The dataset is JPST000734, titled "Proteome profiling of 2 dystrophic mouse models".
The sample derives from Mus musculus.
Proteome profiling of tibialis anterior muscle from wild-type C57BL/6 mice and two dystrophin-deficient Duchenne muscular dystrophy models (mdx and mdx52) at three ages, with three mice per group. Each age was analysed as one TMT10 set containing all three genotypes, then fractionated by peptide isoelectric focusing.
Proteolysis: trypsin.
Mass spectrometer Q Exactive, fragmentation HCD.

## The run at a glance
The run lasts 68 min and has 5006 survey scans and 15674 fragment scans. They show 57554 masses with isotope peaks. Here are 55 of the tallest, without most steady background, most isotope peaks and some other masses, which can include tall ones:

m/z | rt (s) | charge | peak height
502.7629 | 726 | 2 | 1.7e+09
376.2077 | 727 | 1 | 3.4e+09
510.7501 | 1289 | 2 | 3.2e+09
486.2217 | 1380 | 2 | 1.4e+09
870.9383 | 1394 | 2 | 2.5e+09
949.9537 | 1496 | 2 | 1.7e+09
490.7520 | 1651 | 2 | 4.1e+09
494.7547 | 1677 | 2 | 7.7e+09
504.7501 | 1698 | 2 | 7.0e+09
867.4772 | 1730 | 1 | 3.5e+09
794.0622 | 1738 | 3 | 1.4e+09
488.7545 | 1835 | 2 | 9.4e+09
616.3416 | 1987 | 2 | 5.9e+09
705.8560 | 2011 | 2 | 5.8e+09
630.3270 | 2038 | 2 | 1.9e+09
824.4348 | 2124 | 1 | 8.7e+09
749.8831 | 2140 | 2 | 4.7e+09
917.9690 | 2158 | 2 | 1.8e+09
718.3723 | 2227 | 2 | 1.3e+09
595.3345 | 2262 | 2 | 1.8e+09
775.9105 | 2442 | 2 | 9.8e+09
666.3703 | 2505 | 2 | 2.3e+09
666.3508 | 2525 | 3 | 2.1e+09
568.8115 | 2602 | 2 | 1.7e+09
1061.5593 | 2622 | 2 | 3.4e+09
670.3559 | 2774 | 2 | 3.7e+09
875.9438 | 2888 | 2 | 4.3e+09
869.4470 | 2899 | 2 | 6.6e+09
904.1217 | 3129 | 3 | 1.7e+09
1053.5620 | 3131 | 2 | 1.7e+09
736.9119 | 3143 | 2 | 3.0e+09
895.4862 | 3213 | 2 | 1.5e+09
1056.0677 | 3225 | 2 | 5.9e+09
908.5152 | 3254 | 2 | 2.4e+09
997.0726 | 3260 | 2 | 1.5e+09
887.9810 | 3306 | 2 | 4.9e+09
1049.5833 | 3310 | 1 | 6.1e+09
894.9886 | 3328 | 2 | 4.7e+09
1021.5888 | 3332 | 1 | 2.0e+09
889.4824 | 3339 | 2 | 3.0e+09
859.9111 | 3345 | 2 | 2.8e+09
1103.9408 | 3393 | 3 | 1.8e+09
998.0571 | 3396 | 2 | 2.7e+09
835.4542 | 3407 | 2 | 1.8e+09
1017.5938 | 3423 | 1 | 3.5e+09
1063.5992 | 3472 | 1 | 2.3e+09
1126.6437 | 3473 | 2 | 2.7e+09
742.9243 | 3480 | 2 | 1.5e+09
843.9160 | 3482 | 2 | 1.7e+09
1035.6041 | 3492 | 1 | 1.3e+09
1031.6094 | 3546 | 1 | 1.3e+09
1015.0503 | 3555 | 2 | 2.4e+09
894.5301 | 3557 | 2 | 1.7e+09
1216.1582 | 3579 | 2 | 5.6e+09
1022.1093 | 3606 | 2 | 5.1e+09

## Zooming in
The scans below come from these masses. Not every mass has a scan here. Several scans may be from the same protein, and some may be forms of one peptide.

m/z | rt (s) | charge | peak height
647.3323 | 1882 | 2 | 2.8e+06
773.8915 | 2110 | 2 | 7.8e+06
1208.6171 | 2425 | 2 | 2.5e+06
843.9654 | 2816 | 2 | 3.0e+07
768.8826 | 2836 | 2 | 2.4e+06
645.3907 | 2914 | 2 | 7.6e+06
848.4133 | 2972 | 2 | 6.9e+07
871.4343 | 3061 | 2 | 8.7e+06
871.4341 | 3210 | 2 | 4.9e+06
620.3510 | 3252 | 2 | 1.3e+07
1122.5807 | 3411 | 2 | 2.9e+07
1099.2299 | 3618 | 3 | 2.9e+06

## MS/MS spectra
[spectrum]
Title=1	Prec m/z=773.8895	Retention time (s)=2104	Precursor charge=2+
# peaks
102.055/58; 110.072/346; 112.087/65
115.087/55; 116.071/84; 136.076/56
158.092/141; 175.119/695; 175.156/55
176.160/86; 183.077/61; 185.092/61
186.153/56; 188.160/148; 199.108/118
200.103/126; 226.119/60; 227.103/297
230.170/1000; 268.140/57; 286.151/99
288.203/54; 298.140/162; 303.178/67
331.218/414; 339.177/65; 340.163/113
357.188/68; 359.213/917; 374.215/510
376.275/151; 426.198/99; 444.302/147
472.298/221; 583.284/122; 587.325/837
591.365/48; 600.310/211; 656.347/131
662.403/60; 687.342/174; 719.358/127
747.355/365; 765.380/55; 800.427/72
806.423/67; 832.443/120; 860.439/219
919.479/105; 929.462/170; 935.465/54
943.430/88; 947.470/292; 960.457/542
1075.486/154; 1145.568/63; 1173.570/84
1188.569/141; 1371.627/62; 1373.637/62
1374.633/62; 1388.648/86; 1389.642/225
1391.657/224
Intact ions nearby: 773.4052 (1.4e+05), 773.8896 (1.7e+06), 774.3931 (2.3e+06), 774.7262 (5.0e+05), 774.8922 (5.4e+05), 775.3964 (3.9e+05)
Assigned peaks: y1 +R = 175.119; y2 +Q = 303.178; y3 +A = 374.215; y5 +PE = 600.310; y6 +S = 687.342; y7 +L = 800.427; y8 +C[Carbamidomethyl] = 960.457; y9 +D = 1075.486; y10 +I = 1188.569; b1 +[TMT6plex]-E = 359.213; b2 +I = 472.298; b3 +D = 587.325; b4 +C[Carbamidomethyl] = 747.355; b5 +L = 860.439; b6 +S = 947.470; b8 +PE = 1173.570; y1-NH3 = 158.092; y2-NH3 = 286.151; y3-NH3 = 357.188; y5-NH3 = 583.284; y8-NH3 = 943.430; b6-H2O = 929.462; a1 = 331.218; a2 = 444.302; a4 = 719.358; a5 = 832.443; a6 = 919.479; a8 = 1145.568; p-NH3^2 = 765.380; internal-SP = 185.092; internal-PE-CO = 199.108; internal-AQ = 200.103; internal-PE = 227.103; internal-PEA = 298.140; internal-PEAQ = 426.198; imm. E = 102.055; imm. R-NH3 = 112.087; tag ion = 230.170
Call: [TMT6plex]-EIDC[Carbamidomethyl]LSPEAQR
Reliability: 99%

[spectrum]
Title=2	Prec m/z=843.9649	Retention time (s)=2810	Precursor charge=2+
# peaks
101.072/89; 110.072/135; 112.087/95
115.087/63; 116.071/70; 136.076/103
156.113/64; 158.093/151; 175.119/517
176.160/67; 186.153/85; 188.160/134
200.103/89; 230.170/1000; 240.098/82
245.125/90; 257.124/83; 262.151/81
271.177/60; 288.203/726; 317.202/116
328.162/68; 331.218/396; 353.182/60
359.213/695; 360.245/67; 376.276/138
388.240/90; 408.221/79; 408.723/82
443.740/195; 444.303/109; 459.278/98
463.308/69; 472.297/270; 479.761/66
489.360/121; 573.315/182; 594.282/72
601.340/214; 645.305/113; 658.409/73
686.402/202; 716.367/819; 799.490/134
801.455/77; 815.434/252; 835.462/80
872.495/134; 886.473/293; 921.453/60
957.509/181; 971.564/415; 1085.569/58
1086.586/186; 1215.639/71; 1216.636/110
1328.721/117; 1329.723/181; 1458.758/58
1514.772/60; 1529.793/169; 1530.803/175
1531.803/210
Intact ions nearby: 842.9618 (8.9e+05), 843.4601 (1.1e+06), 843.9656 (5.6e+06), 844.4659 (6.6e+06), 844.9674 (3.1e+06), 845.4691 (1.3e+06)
Assigned peaks: y1 +R = 175.119; y2 +S = 262.151; y7 = 801.455; y8 +A = 872.495; y9 +V = 971.564; y10 +D = 1086.586; y11 +E = 1215.639; y12 +L = 1328.721; b1 +[TMT6plex]-E = 359.213; b2 +L = 472.297; b3 +E = 601.340; b4 +D = 716.367; b5 +V = 815.434; b6 +A = 886.473; b7 +A = 957.509; b8 +Q = 1085.569; y1-NH3 = 158.093; y2-NH3 = 245.125; a1 = 331.218; a2 = 444.303; internal-AQ = 200.103; internal-QQ = 257.124; internal-AQQ = 328.162; imm. Q = 101.072; imm. R-NH3 = 112.087; tag ion = 230.170; y12+i = 1329.723
Call: [TMT6plex]-ELEDVAAQQLVSR
Reliability: 99%

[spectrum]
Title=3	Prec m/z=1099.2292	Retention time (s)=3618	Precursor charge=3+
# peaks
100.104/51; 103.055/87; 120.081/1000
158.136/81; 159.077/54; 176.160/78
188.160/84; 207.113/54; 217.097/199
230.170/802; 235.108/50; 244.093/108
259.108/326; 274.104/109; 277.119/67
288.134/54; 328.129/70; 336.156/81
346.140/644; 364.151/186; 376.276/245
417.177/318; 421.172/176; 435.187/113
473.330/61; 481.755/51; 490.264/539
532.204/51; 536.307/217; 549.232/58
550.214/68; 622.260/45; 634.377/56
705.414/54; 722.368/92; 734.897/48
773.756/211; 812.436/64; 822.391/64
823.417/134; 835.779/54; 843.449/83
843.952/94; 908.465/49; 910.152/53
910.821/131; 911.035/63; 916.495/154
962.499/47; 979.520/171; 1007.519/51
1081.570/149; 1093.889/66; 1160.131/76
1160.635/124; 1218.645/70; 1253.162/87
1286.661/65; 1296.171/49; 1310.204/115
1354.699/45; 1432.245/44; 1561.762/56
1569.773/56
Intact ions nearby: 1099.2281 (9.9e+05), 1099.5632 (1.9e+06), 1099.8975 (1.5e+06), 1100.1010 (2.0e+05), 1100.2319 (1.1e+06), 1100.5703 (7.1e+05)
Assigned peaks: y1 +K[TMT6plex] = 376.276; y2 +C[Carbamidomethyl] = 536.307; y4 +GE = 722.368; y5 +T = 823.417; y6 +R = 979.520; y6^2 = 490.264; y9 +LFD = 1354.699; y12^2 +AFL = 843.449; y15^2 +FK[TMT6plex]E = 1160.131; y17^2 +AD = 1253.162; b2 +[Acetyl]-SF = 277.119; b3 +S = 364.151; b4 +A = 435.187; b5 +D = 550.214; y6-NH3 = 962.499; y6-NH3^2 = 481.755; b2-H2O = 259.108; b3-H2O = 346.140; b4-H2O = 417.177; b5-H2O = 532.204; a3 = 336.156; internal-SA = 159.077; internal-FS-CO = 207.113; internal-FS-H2O = 217.097; internal-FS = 235.108; internal-DQ = 244.093; internal-SAD = 274.104; internal-FSAD = 421.172; internal-FK[TMT6plex]E = 634.377; internal-FK[TMT6plex]EA = 705.414; imm. F = 120.081; tag ion = 230.170; y12^2+i = 843.952; y15^2+i = 1160.635
Call: [Acetyl]-SFSADQIADFK[TMT6plex]EAFLLFDRTGEC[Carbamidomethyl]K[TMT6plex]
Reliability: 99%

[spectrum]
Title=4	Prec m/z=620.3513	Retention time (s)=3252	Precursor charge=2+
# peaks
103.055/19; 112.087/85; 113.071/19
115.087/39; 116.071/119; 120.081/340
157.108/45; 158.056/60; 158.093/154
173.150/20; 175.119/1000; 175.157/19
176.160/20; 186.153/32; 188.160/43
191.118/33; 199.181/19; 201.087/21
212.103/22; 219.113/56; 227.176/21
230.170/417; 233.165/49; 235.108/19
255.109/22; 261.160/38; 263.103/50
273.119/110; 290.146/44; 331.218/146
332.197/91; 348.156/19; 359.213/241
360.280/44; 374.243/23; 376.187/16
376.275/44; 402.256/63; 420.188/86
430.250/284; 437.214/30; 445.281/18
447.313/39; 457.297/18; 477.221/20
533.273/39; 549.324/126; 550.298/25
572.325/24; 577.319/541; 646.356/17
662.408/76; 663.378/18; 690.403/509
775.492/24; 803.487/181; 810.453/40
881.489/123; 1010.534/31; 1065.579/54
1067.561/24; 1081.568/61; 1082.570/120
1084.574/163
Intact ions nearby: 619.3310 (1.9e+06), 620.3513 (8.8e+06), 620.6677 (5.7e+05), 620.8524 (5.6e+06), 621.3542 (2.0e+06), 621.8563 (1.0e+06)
Assigned peaks: y1 +R = 175.119; y2 +D = 290.146; y3 +F = 437.214; y4 +L = 550.298; y5 +L = 663.378; y5^2 = 332.197; y6 +F = 810.453; y7 +A = 881.489; b1 +[TMT6plex]-E = 359.213; b2 +A = 430.250; b3 +F = 577.319; b4 +L = 690.403; b5 +L = 803.487; b7 +FD = 1065.579; y1-H2O = 157.108; y1-NH3 = 158.093; y2-NH3 = 273.119; y3-NH3 = 420.188; y4-NH3 = 533.273; y5-NH3 = 646.356; a1 = 331.218; a2 = 402.256; a3 = 549.324; a4 = 662.408; a5 = 775.492; internal-AF-CO = 191.118; internal-LL-CO = 199.181; internal-AF = 219.113; internal-LL = 227.176; internal-FL-CO = 233.165; internal-FD-CO = 235.108; internal-FL = 261.160; internal-FD = 263.103; internal-FLL = 374.243; internal-LFD = 376.187; internal-AFLL = 445.281; imm. R-NH3 = 112.087; imm. F = 120.081; tag ion = 230.170
Call: [TMT6plex]-EAFLLFDR
Reliability: 99%

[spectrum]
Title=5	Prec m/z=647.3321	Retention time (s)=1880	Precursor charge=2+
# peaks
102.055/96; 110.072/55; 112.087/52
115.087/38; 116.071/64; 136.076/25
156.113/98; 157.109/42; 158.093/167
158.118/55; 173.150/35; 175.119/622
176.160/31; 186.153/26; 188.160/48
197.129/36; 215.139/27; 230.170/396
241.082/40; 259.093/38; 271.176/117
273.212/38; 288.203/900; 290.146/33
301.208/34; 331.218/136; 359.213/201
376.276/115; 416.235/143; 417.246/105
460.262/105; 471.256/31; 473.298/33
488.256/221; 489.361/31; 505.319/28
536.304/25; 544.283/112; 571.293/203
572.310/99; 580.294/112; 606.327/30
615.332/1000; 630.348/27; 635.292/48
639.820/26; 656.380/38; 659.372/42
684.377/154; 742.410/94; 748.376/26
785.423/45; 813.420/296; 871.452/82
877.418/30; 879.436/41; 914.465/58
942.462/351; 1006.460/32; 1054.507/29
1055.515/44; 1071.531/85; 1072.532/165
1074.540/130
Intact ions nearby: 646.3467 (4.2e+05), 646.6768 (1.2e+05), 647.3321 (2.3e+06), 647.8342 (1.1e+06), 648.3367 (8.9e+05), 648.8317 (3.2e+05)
Assigned peaks: y1 +R = 175.119; y2 +I = 288.203; y3 +E = 417.246; y5 +LE = 659.372; b1 +[TMT6plex]-E = 359.213; b2 +E = 488.256; b3 +M[Oxidation] = 635.292; b4 +L = 748.376; b5 +E = 877.418; b6 +E = 1006.460; y1-H2O = 157.109; y1-NH3 = 158.093; y2-NH3 = 271.176; y6-CH4SO = 742.410; y7-CH4SO = 871.452; b3-CH4SO = 571.293; b4-CH4SO = 684.377; b5-CH4SO = 813.420; b6-CH4SO = 942.462; a1 = 331.218; a2 = 460.262; p-CH4SO^2 = 615.332; imm. E = 102.055; imm. R-NH3 = 112.087; tag ion = 230.170
Call: [TMT6plex]-EEM[Oxidation]LEEIR
Reliability: 99%

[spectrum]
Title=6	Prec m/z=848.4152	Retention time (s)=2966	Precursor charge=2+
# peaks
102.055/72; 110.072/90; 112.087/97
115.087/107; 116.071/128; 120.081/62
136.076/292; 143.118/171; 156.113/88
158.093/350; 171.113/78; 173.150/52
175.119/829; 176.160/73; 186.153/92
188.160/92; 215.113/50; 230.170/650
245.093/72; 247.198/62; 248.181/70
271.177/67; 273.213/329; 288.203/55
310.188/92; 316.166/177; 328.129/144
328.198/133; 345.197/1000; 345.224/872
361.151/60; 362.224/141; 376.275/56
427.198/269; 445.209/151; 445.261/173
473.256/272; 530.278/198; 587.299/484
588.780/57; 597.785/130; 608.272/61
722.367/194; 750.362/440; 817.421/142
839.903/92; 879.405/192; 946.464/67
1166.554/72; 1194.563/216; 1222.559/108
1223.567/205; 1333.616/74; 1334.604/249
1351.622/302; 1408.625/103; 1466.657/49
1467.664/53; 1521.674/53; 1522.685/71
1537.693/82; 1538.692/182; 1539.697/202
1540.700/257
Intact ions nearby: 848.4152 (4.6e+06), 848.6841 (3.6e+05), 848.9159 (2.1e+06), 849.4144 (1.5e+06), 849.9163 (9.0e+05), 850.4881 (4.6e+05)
Assigned peaks: y1 +R = 175.119; y2 +L = 288.203; y3 +G = 345.224; y7 = 817.421; y8 +E = 946.464; y10 +GY = 1166.554; y11 +G = 1223.567; b1 +[TMT6plex]-D = 345.197; b2 +Q = 473.256; b3 +G = 530.278; b4 +G = 587.299; b5 +Y = 750.362; b6 +E = 879.405; b9 +D[Dehydrated]FV = 1222.559; b11 +EG = 1408.625; y1-NH3 = 158.093; y2-NH3 = 271.177; y3-NH3 = 328.198; y12-NH3 = 1334.604; a2 = 445.261; a5 = 722.367; a9 = 1194.563; p-NH3^2 = 839.903; internal-GL-CO = 143.118; internal-GL = 171.113; internal-D[Dehydrated]F = 245.093; imm. E = 102.055; imm. R-NH3 = 112.087; imm. F = 120.081; imm. Y = 136.076; tag ion = 230.170
Call: [TMT6plex]-DQGGYED[Dehydrated]FVEGLR
Reliability: 85%
Runners-up: something else, probability 15%

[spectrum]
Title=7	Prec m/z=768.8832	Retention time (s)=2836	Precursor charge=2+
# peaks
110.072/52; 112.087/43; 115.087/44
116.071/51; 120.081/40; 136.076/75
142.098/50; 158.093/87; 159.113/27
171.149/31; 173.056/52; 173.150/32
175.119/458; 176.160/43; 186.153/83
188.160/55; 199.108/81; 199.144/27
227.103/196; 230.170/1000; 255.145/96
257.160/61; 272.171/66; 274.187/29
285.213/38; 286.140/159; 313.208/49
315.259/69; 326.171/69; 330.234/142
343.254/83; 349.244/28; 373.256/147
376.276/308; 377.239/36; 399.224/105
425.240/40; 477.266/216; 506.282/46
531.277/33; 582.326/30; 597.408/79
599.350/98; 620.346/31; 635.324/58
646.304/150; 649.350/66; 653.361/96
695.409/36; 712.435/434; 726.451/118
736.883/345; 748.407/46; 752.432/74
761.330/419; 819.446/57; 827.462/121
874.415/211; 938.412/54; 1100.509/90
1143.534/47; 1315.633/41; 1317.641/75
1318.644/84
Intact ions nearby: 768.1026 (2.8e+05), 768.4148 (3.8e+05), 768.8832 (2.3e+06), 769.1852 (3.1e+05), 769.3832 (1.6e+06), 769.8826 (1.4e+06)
Assigned peaks: y1 +R = 175.119; y2 +V = 274.187; y3 +V = 373.256; y5 +PE = 599.350; y6 +L = 712.435; y7 +D = 827.462; b5 = 938.412; y1-NH3 = 158.093; y2-NH3 = 257.160; y5-NH3 = 582.326; y6-NH3 = 695.409; y9-NH3 = 1143.534; b2-CH4SO = 531.277; b3-CH4SO = 646.304; b4-CH4SO = 761.330; b5-CH4SO = 874.415; b7-CH4SO = 1100.509; p-CH4SO^2 = 736.883; internal-DLP = 326.171; internal-PEVV = 425.240; imm. R-NH3 = 112.087; tag ion = 230.170
Call: [TMT6plex]-M[Oxidation]W[Dioxidation]DDLPEVVR
Reliability: 90%

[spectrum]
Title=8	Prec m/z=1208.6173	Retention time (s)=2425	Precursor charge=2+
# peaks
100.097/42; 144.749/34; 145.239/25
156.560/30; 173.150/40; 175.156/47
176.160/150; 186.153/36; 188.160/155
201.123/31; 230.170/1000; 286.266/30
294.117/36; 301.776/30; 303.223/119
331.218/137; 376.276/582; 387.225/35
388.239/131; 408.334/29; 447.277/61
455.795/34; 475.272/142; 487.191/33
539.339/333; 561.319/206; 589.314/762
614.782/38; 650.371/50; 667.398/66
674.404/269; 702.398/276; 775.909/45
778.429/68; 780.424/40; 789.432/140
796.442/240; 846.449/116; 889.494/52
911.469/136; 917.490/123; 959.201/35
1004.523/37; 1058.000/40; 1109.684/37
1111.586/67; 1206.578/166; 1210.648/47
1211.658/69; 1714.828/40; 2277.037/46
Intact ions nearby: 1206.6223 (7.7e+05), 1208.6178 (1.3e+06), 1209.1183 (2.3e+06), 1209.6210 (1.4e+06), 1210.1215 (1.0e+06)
Assigned peaks: y1 +K[TMT6plex] = 376.276; y2 +Y = 539.339; y3 +Q = 667.398; y4 +E = 796.442; y5 +D = 911.469; y7 +SL = 1111.586; y8 +V = 1210.648; y14 = 1714.828; b1 +[TMT6plex]-T = 331.218; b2 +G = 388.239; b3 +S = 475.272; b4 +N = 589.314; b5 +I = 702.398; b6 +S = 789.432; b7 +G = 846.449; b8 +A = 917.490; b9 +S = 1004.523; b11 +SD = 1206.578; y3-NH3 = 650.371; y4-H2O = 778.429; a1 = 303.223; a3 = 447.277; a4 = 561.319; a5 = 674.404; a8 = 889.494; internal-IS = 201.123; tag ion = 230.170; y8+i = 1211.658
Call: [TMT6plex]-TGSNISGASSDVSLDEQYK[TMT6plex]
Reliability: 99%

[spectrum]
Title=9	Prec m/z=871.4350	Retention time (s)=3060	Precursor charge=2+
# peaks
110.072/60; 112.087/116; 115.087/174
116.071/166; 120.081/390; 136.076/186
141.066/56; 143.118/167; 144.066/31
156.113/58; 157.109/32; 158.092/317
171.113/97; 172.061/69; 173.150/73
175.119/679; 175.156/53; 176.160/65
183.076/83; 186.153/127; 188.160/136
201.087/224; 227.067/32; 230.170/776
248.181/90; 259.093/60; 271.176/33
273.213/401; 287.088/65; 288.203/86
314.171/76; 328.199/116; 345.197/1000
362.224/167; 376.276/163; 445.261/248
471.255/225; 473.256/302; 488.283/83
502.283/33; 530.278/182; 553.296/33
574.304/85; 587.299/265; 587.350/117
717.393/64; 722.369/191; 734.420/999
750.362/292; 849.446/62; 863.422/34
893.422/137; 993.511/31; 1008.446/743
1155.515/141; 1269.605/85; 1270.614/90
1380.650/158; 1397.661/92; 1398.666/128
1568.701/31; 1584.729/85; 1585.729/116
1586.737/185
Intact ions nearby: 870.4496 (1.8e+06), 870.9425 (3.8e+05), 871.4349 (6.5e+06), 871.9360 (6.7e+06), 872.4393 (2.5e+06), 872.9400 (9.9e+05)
Compared with scan 6, the neutral mass is about 46.04 Da heavier. Shared peaks include scan 6's b1, b2, b3, b4, b5, y1 and y2. Moved by the same mass: scan 6's y11 to 1269.605.
Assigned peaks: y1 +R = 175.119; y2 +L = 288.203; y4 +E[Methyl]G = 488.283; y5 +V = 587.350; y6 +F = 734.420; y7 +D = 849.446; y11 = 1269.605; b1 +[TMT6plex]-D = 345.197; b2 +Q = 473.256; b3 +G = 530.278; b4 +G = 587.299; b5 +Y = 750.362; b6 +E[Methyl] = 893.422; b7 +D = 1008.446; b8 +F = 1155.515; y1-H2O = 157.109; y1-NH3 = 158.092; y2-NH3 = 271.176; y3-NH3 = 328.199; y4-NH3 = 471.255; y6-NH3 = 717.393; y12-NH3 = 1380.650; a2 = 445.261; a3 = 502.283; a5 = 722.369; internal-GL-CO = 143.118; internal-GL = 171.113; internal-E[Methyl]G-H2O = 183.076; internal-E[Methyl]G = 201.087; internal-E[Methyl]D = 259.093; internal-E[Methyl]GL = 314.171; imm. R-NH3 = 112.087; imm. F = 120.081; imm. Y = 136.076; tag ion = 230.170; y11+i = 1270.614
Call: [TMT6plex]-DQGGYE[Methyl]DFVE[Methyl]GLR
Reliability: 90%

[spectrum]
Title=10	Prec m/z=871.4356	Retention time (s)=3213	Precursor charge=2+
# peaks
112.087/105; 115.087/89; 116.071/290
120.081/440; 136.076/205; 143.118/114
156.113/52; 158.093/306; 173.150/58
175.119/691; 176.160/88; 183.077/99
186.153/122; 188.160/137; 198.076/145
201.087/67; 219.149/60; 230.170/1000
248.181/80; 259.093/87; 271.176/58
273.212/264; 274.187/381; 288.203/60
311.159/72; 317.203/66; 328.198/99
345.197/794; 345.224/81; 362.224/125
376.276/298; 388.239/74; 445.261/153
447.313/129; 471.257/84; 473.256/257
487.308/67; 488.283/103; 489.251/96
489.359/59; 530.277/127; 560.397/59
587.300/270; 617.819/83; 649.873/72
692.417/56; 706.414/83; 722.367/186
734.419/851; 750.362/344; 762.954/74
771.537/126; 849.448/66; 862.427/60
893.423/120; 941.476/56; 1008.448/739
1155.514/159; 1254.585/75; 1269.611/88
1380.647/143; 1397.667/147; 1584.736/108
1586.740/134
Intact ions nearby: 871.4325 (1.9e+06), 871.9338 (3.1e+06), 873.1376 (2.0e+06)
Same precursor as scan 9, but 3 min later. The peaks in common include scan 9's b7, b8, y1, y2, y4, y6, y7 and y11.
Assigned peaks: y1 +R = 175.119; y2 +L = 288.203; y3 +G = 345.224; y4 +E[Methyl] = 488.283; y6 +FV = 734.419; y7 +D = 849.448; y11 = 1269.611; b1 +[TMT6plex]-D = 345.197; b2 +Q = 473.256; b3 +G = 530.277; b4 +G = 587.300; b5 +Y = 750.362; b6 +E[Methyl] = 893.423; b7 +D = 1008.448; b8 +F = 1155.514; b9 +V = 1254.585; y1-NH3 = 158.093; y2-NH3 = 271.176; y3-NH3 = 328.198; y4-NH3 = 471.257; y12-NH3 = 1380.647; a1 = 317.203; a2 = 445.261; a5 = 722.367; p-H2O^2 = 862.427; internal-E[Methyl]G-H2O = 183.077; internal-E[Methyl]G = 201.087; internal-E[Methyl]D = 259.093; imm. R-NH3 = 112.087; imm. F = 120.081; imm. Y = 136.076; tag ion = 230.170
Call: [TMT6plex]-DQGGYE[Methyl]DFVE[Methyl]GLR
Reliability: 90%

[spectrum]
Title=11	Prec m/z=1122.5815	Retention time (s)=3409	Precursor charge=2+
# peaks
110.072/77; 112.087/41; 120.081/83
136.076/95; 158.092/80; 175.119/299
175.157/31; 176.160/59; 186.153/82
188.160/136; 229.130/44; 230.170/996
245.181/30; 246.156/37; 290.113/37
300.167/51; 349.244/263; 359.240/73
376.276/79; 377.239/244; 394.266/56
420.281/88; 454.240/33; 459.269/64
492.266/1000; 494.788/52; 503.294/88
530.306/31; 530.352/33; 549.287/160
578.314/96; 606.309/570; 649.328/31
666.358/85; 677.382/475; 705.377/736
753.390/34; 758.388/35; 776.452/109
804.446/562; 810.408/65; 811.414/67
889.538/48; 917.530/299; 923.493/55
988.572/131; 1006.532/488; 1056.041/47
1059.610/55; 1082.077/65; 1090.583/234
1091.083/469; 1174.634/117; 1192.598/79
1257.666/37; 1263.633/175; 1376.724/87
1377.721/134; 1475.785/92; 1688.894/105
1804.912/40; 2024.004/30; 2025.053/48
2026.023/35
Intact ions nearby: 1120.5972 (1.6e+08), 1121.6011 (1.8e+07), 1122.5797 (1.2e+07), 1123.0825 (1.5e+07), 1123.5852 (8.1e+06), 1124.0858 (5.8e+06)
Assigned peaks: y1 +R = 175.119; y2 +A = 246.156; y3 +L = 359.240; y5 +GS = 503.294; y6 +Y = 666.358; y7 +S = 753.390; y8 +G = 810.408; y9 +L = 923.493; b1 +[TMT6plex]-F = 377.239; b2 +D = 492.266; b3 +G = 549.287; b4 +G = 606.309; b5 +V = 705.377; b6 +V = 804.446; b7 +I = 917.530; b8 +A = 988.572; b9 +A = 1059.610; b10 +D = 1174.634; y1-NH3 = 158.092; y2-NH3 = 229.130; y6-NH3 = 649.328; y10-CH4SO = 1006.532; y12-CH4SO = 1192.598; y13-CH4SO = 1263.633; y14-CH4SO = 1376.724; y15-CH4SO = 1475.785; y16-NH3^2 = 811.414; y18-CH4SO = 1688.894; b11-CH4SO = 1257.666; a1 = 349.244; a4 = 578.314; a5 = 677.382; a6 = 776.452; a7 = 889.538; p-CH4SO^2 = 1090.583; imm. R-NH3 = 112.087; imm. F = 120.081; imm. Y = 136.076; tag ion = 230.170; p-CH4SO^2+i = 1091.083; y14-CH4SO+i = 1377.721
Call: [TMT6plex]-FDGGVVIAADM[Oxidation]LGSYGSLAR
Reliability: 99%

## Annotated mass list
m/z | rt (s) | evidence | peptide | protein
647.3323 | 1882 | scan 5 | [TMT6plex]-EEM[Oxidation]LEEIR | Lrrfip1 (or a close relative)
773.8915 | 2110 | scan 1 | [TMT6plex]-EIDC[Carbamidomethyl]LSPEAQR | Lrrfip1 (or a close relative)
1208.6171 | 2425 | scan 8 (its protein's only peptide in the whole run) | [TMT6plex]-TGSNISGASSDVSLDEQYK[TMT6plex] | Osbp (rests on one peptide)
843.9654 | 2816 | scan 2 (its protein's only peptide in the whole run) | [TMT6plex]-ELEDVAAQQLVSR | Perm1 (rests on one peptide)
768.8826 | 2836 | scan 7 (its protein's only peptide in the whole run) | [TMT6plex]-M[Oxidation]W[Dioxidation]DDLPEVVR | Bdh1 (rests on one peptide)
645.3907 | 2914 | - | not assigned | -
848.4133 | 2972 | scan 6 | [TMT6plex]-DQGGYED[Dehydrated]FVEGLR | Myl1
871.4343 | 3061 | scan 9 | [TMT6plex]-DQGGYE[Methyl]DFVE[Methyl]GLR | Myl1
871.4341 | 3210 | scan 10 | [TMT6plex]-DQGGYE[Methyl]DFVE[Methyl]GLR | Myl1
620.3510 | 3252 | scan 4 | [TMT6plex]-EAFLLFDR | Myl1 (or a close relative)
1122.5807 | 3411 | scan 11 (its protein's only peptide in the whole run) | [TMT6plex]-FDGGVVIAADM[Oxidation]LGSYGSLAR | Psmb4 (rests on one peptide)
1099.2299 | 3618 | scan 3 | [Acetyl]-SFSADQIADFK[TMT6plex]EAFLLFDRTGEC[Carbamidomethyl]K[TMT6plex] | a variant or close relative of Myl1

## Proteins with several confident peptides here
- Scans 1 and 5: 2 peptides of Isoform 2 of Leucine-rich repeat flightless-interacting protein 1 (Lrrfip1, Q3UZ39-2). These scans cover residues 11-21 and 361-368 of its 628 residues. Each could also come from a close relative.
- Scans 3, 4, 6, 9 and 10: 3 peptides of Myosin light chain 1/3, skeletal muscle isoform (Myl1, P05977) or of its close relatives.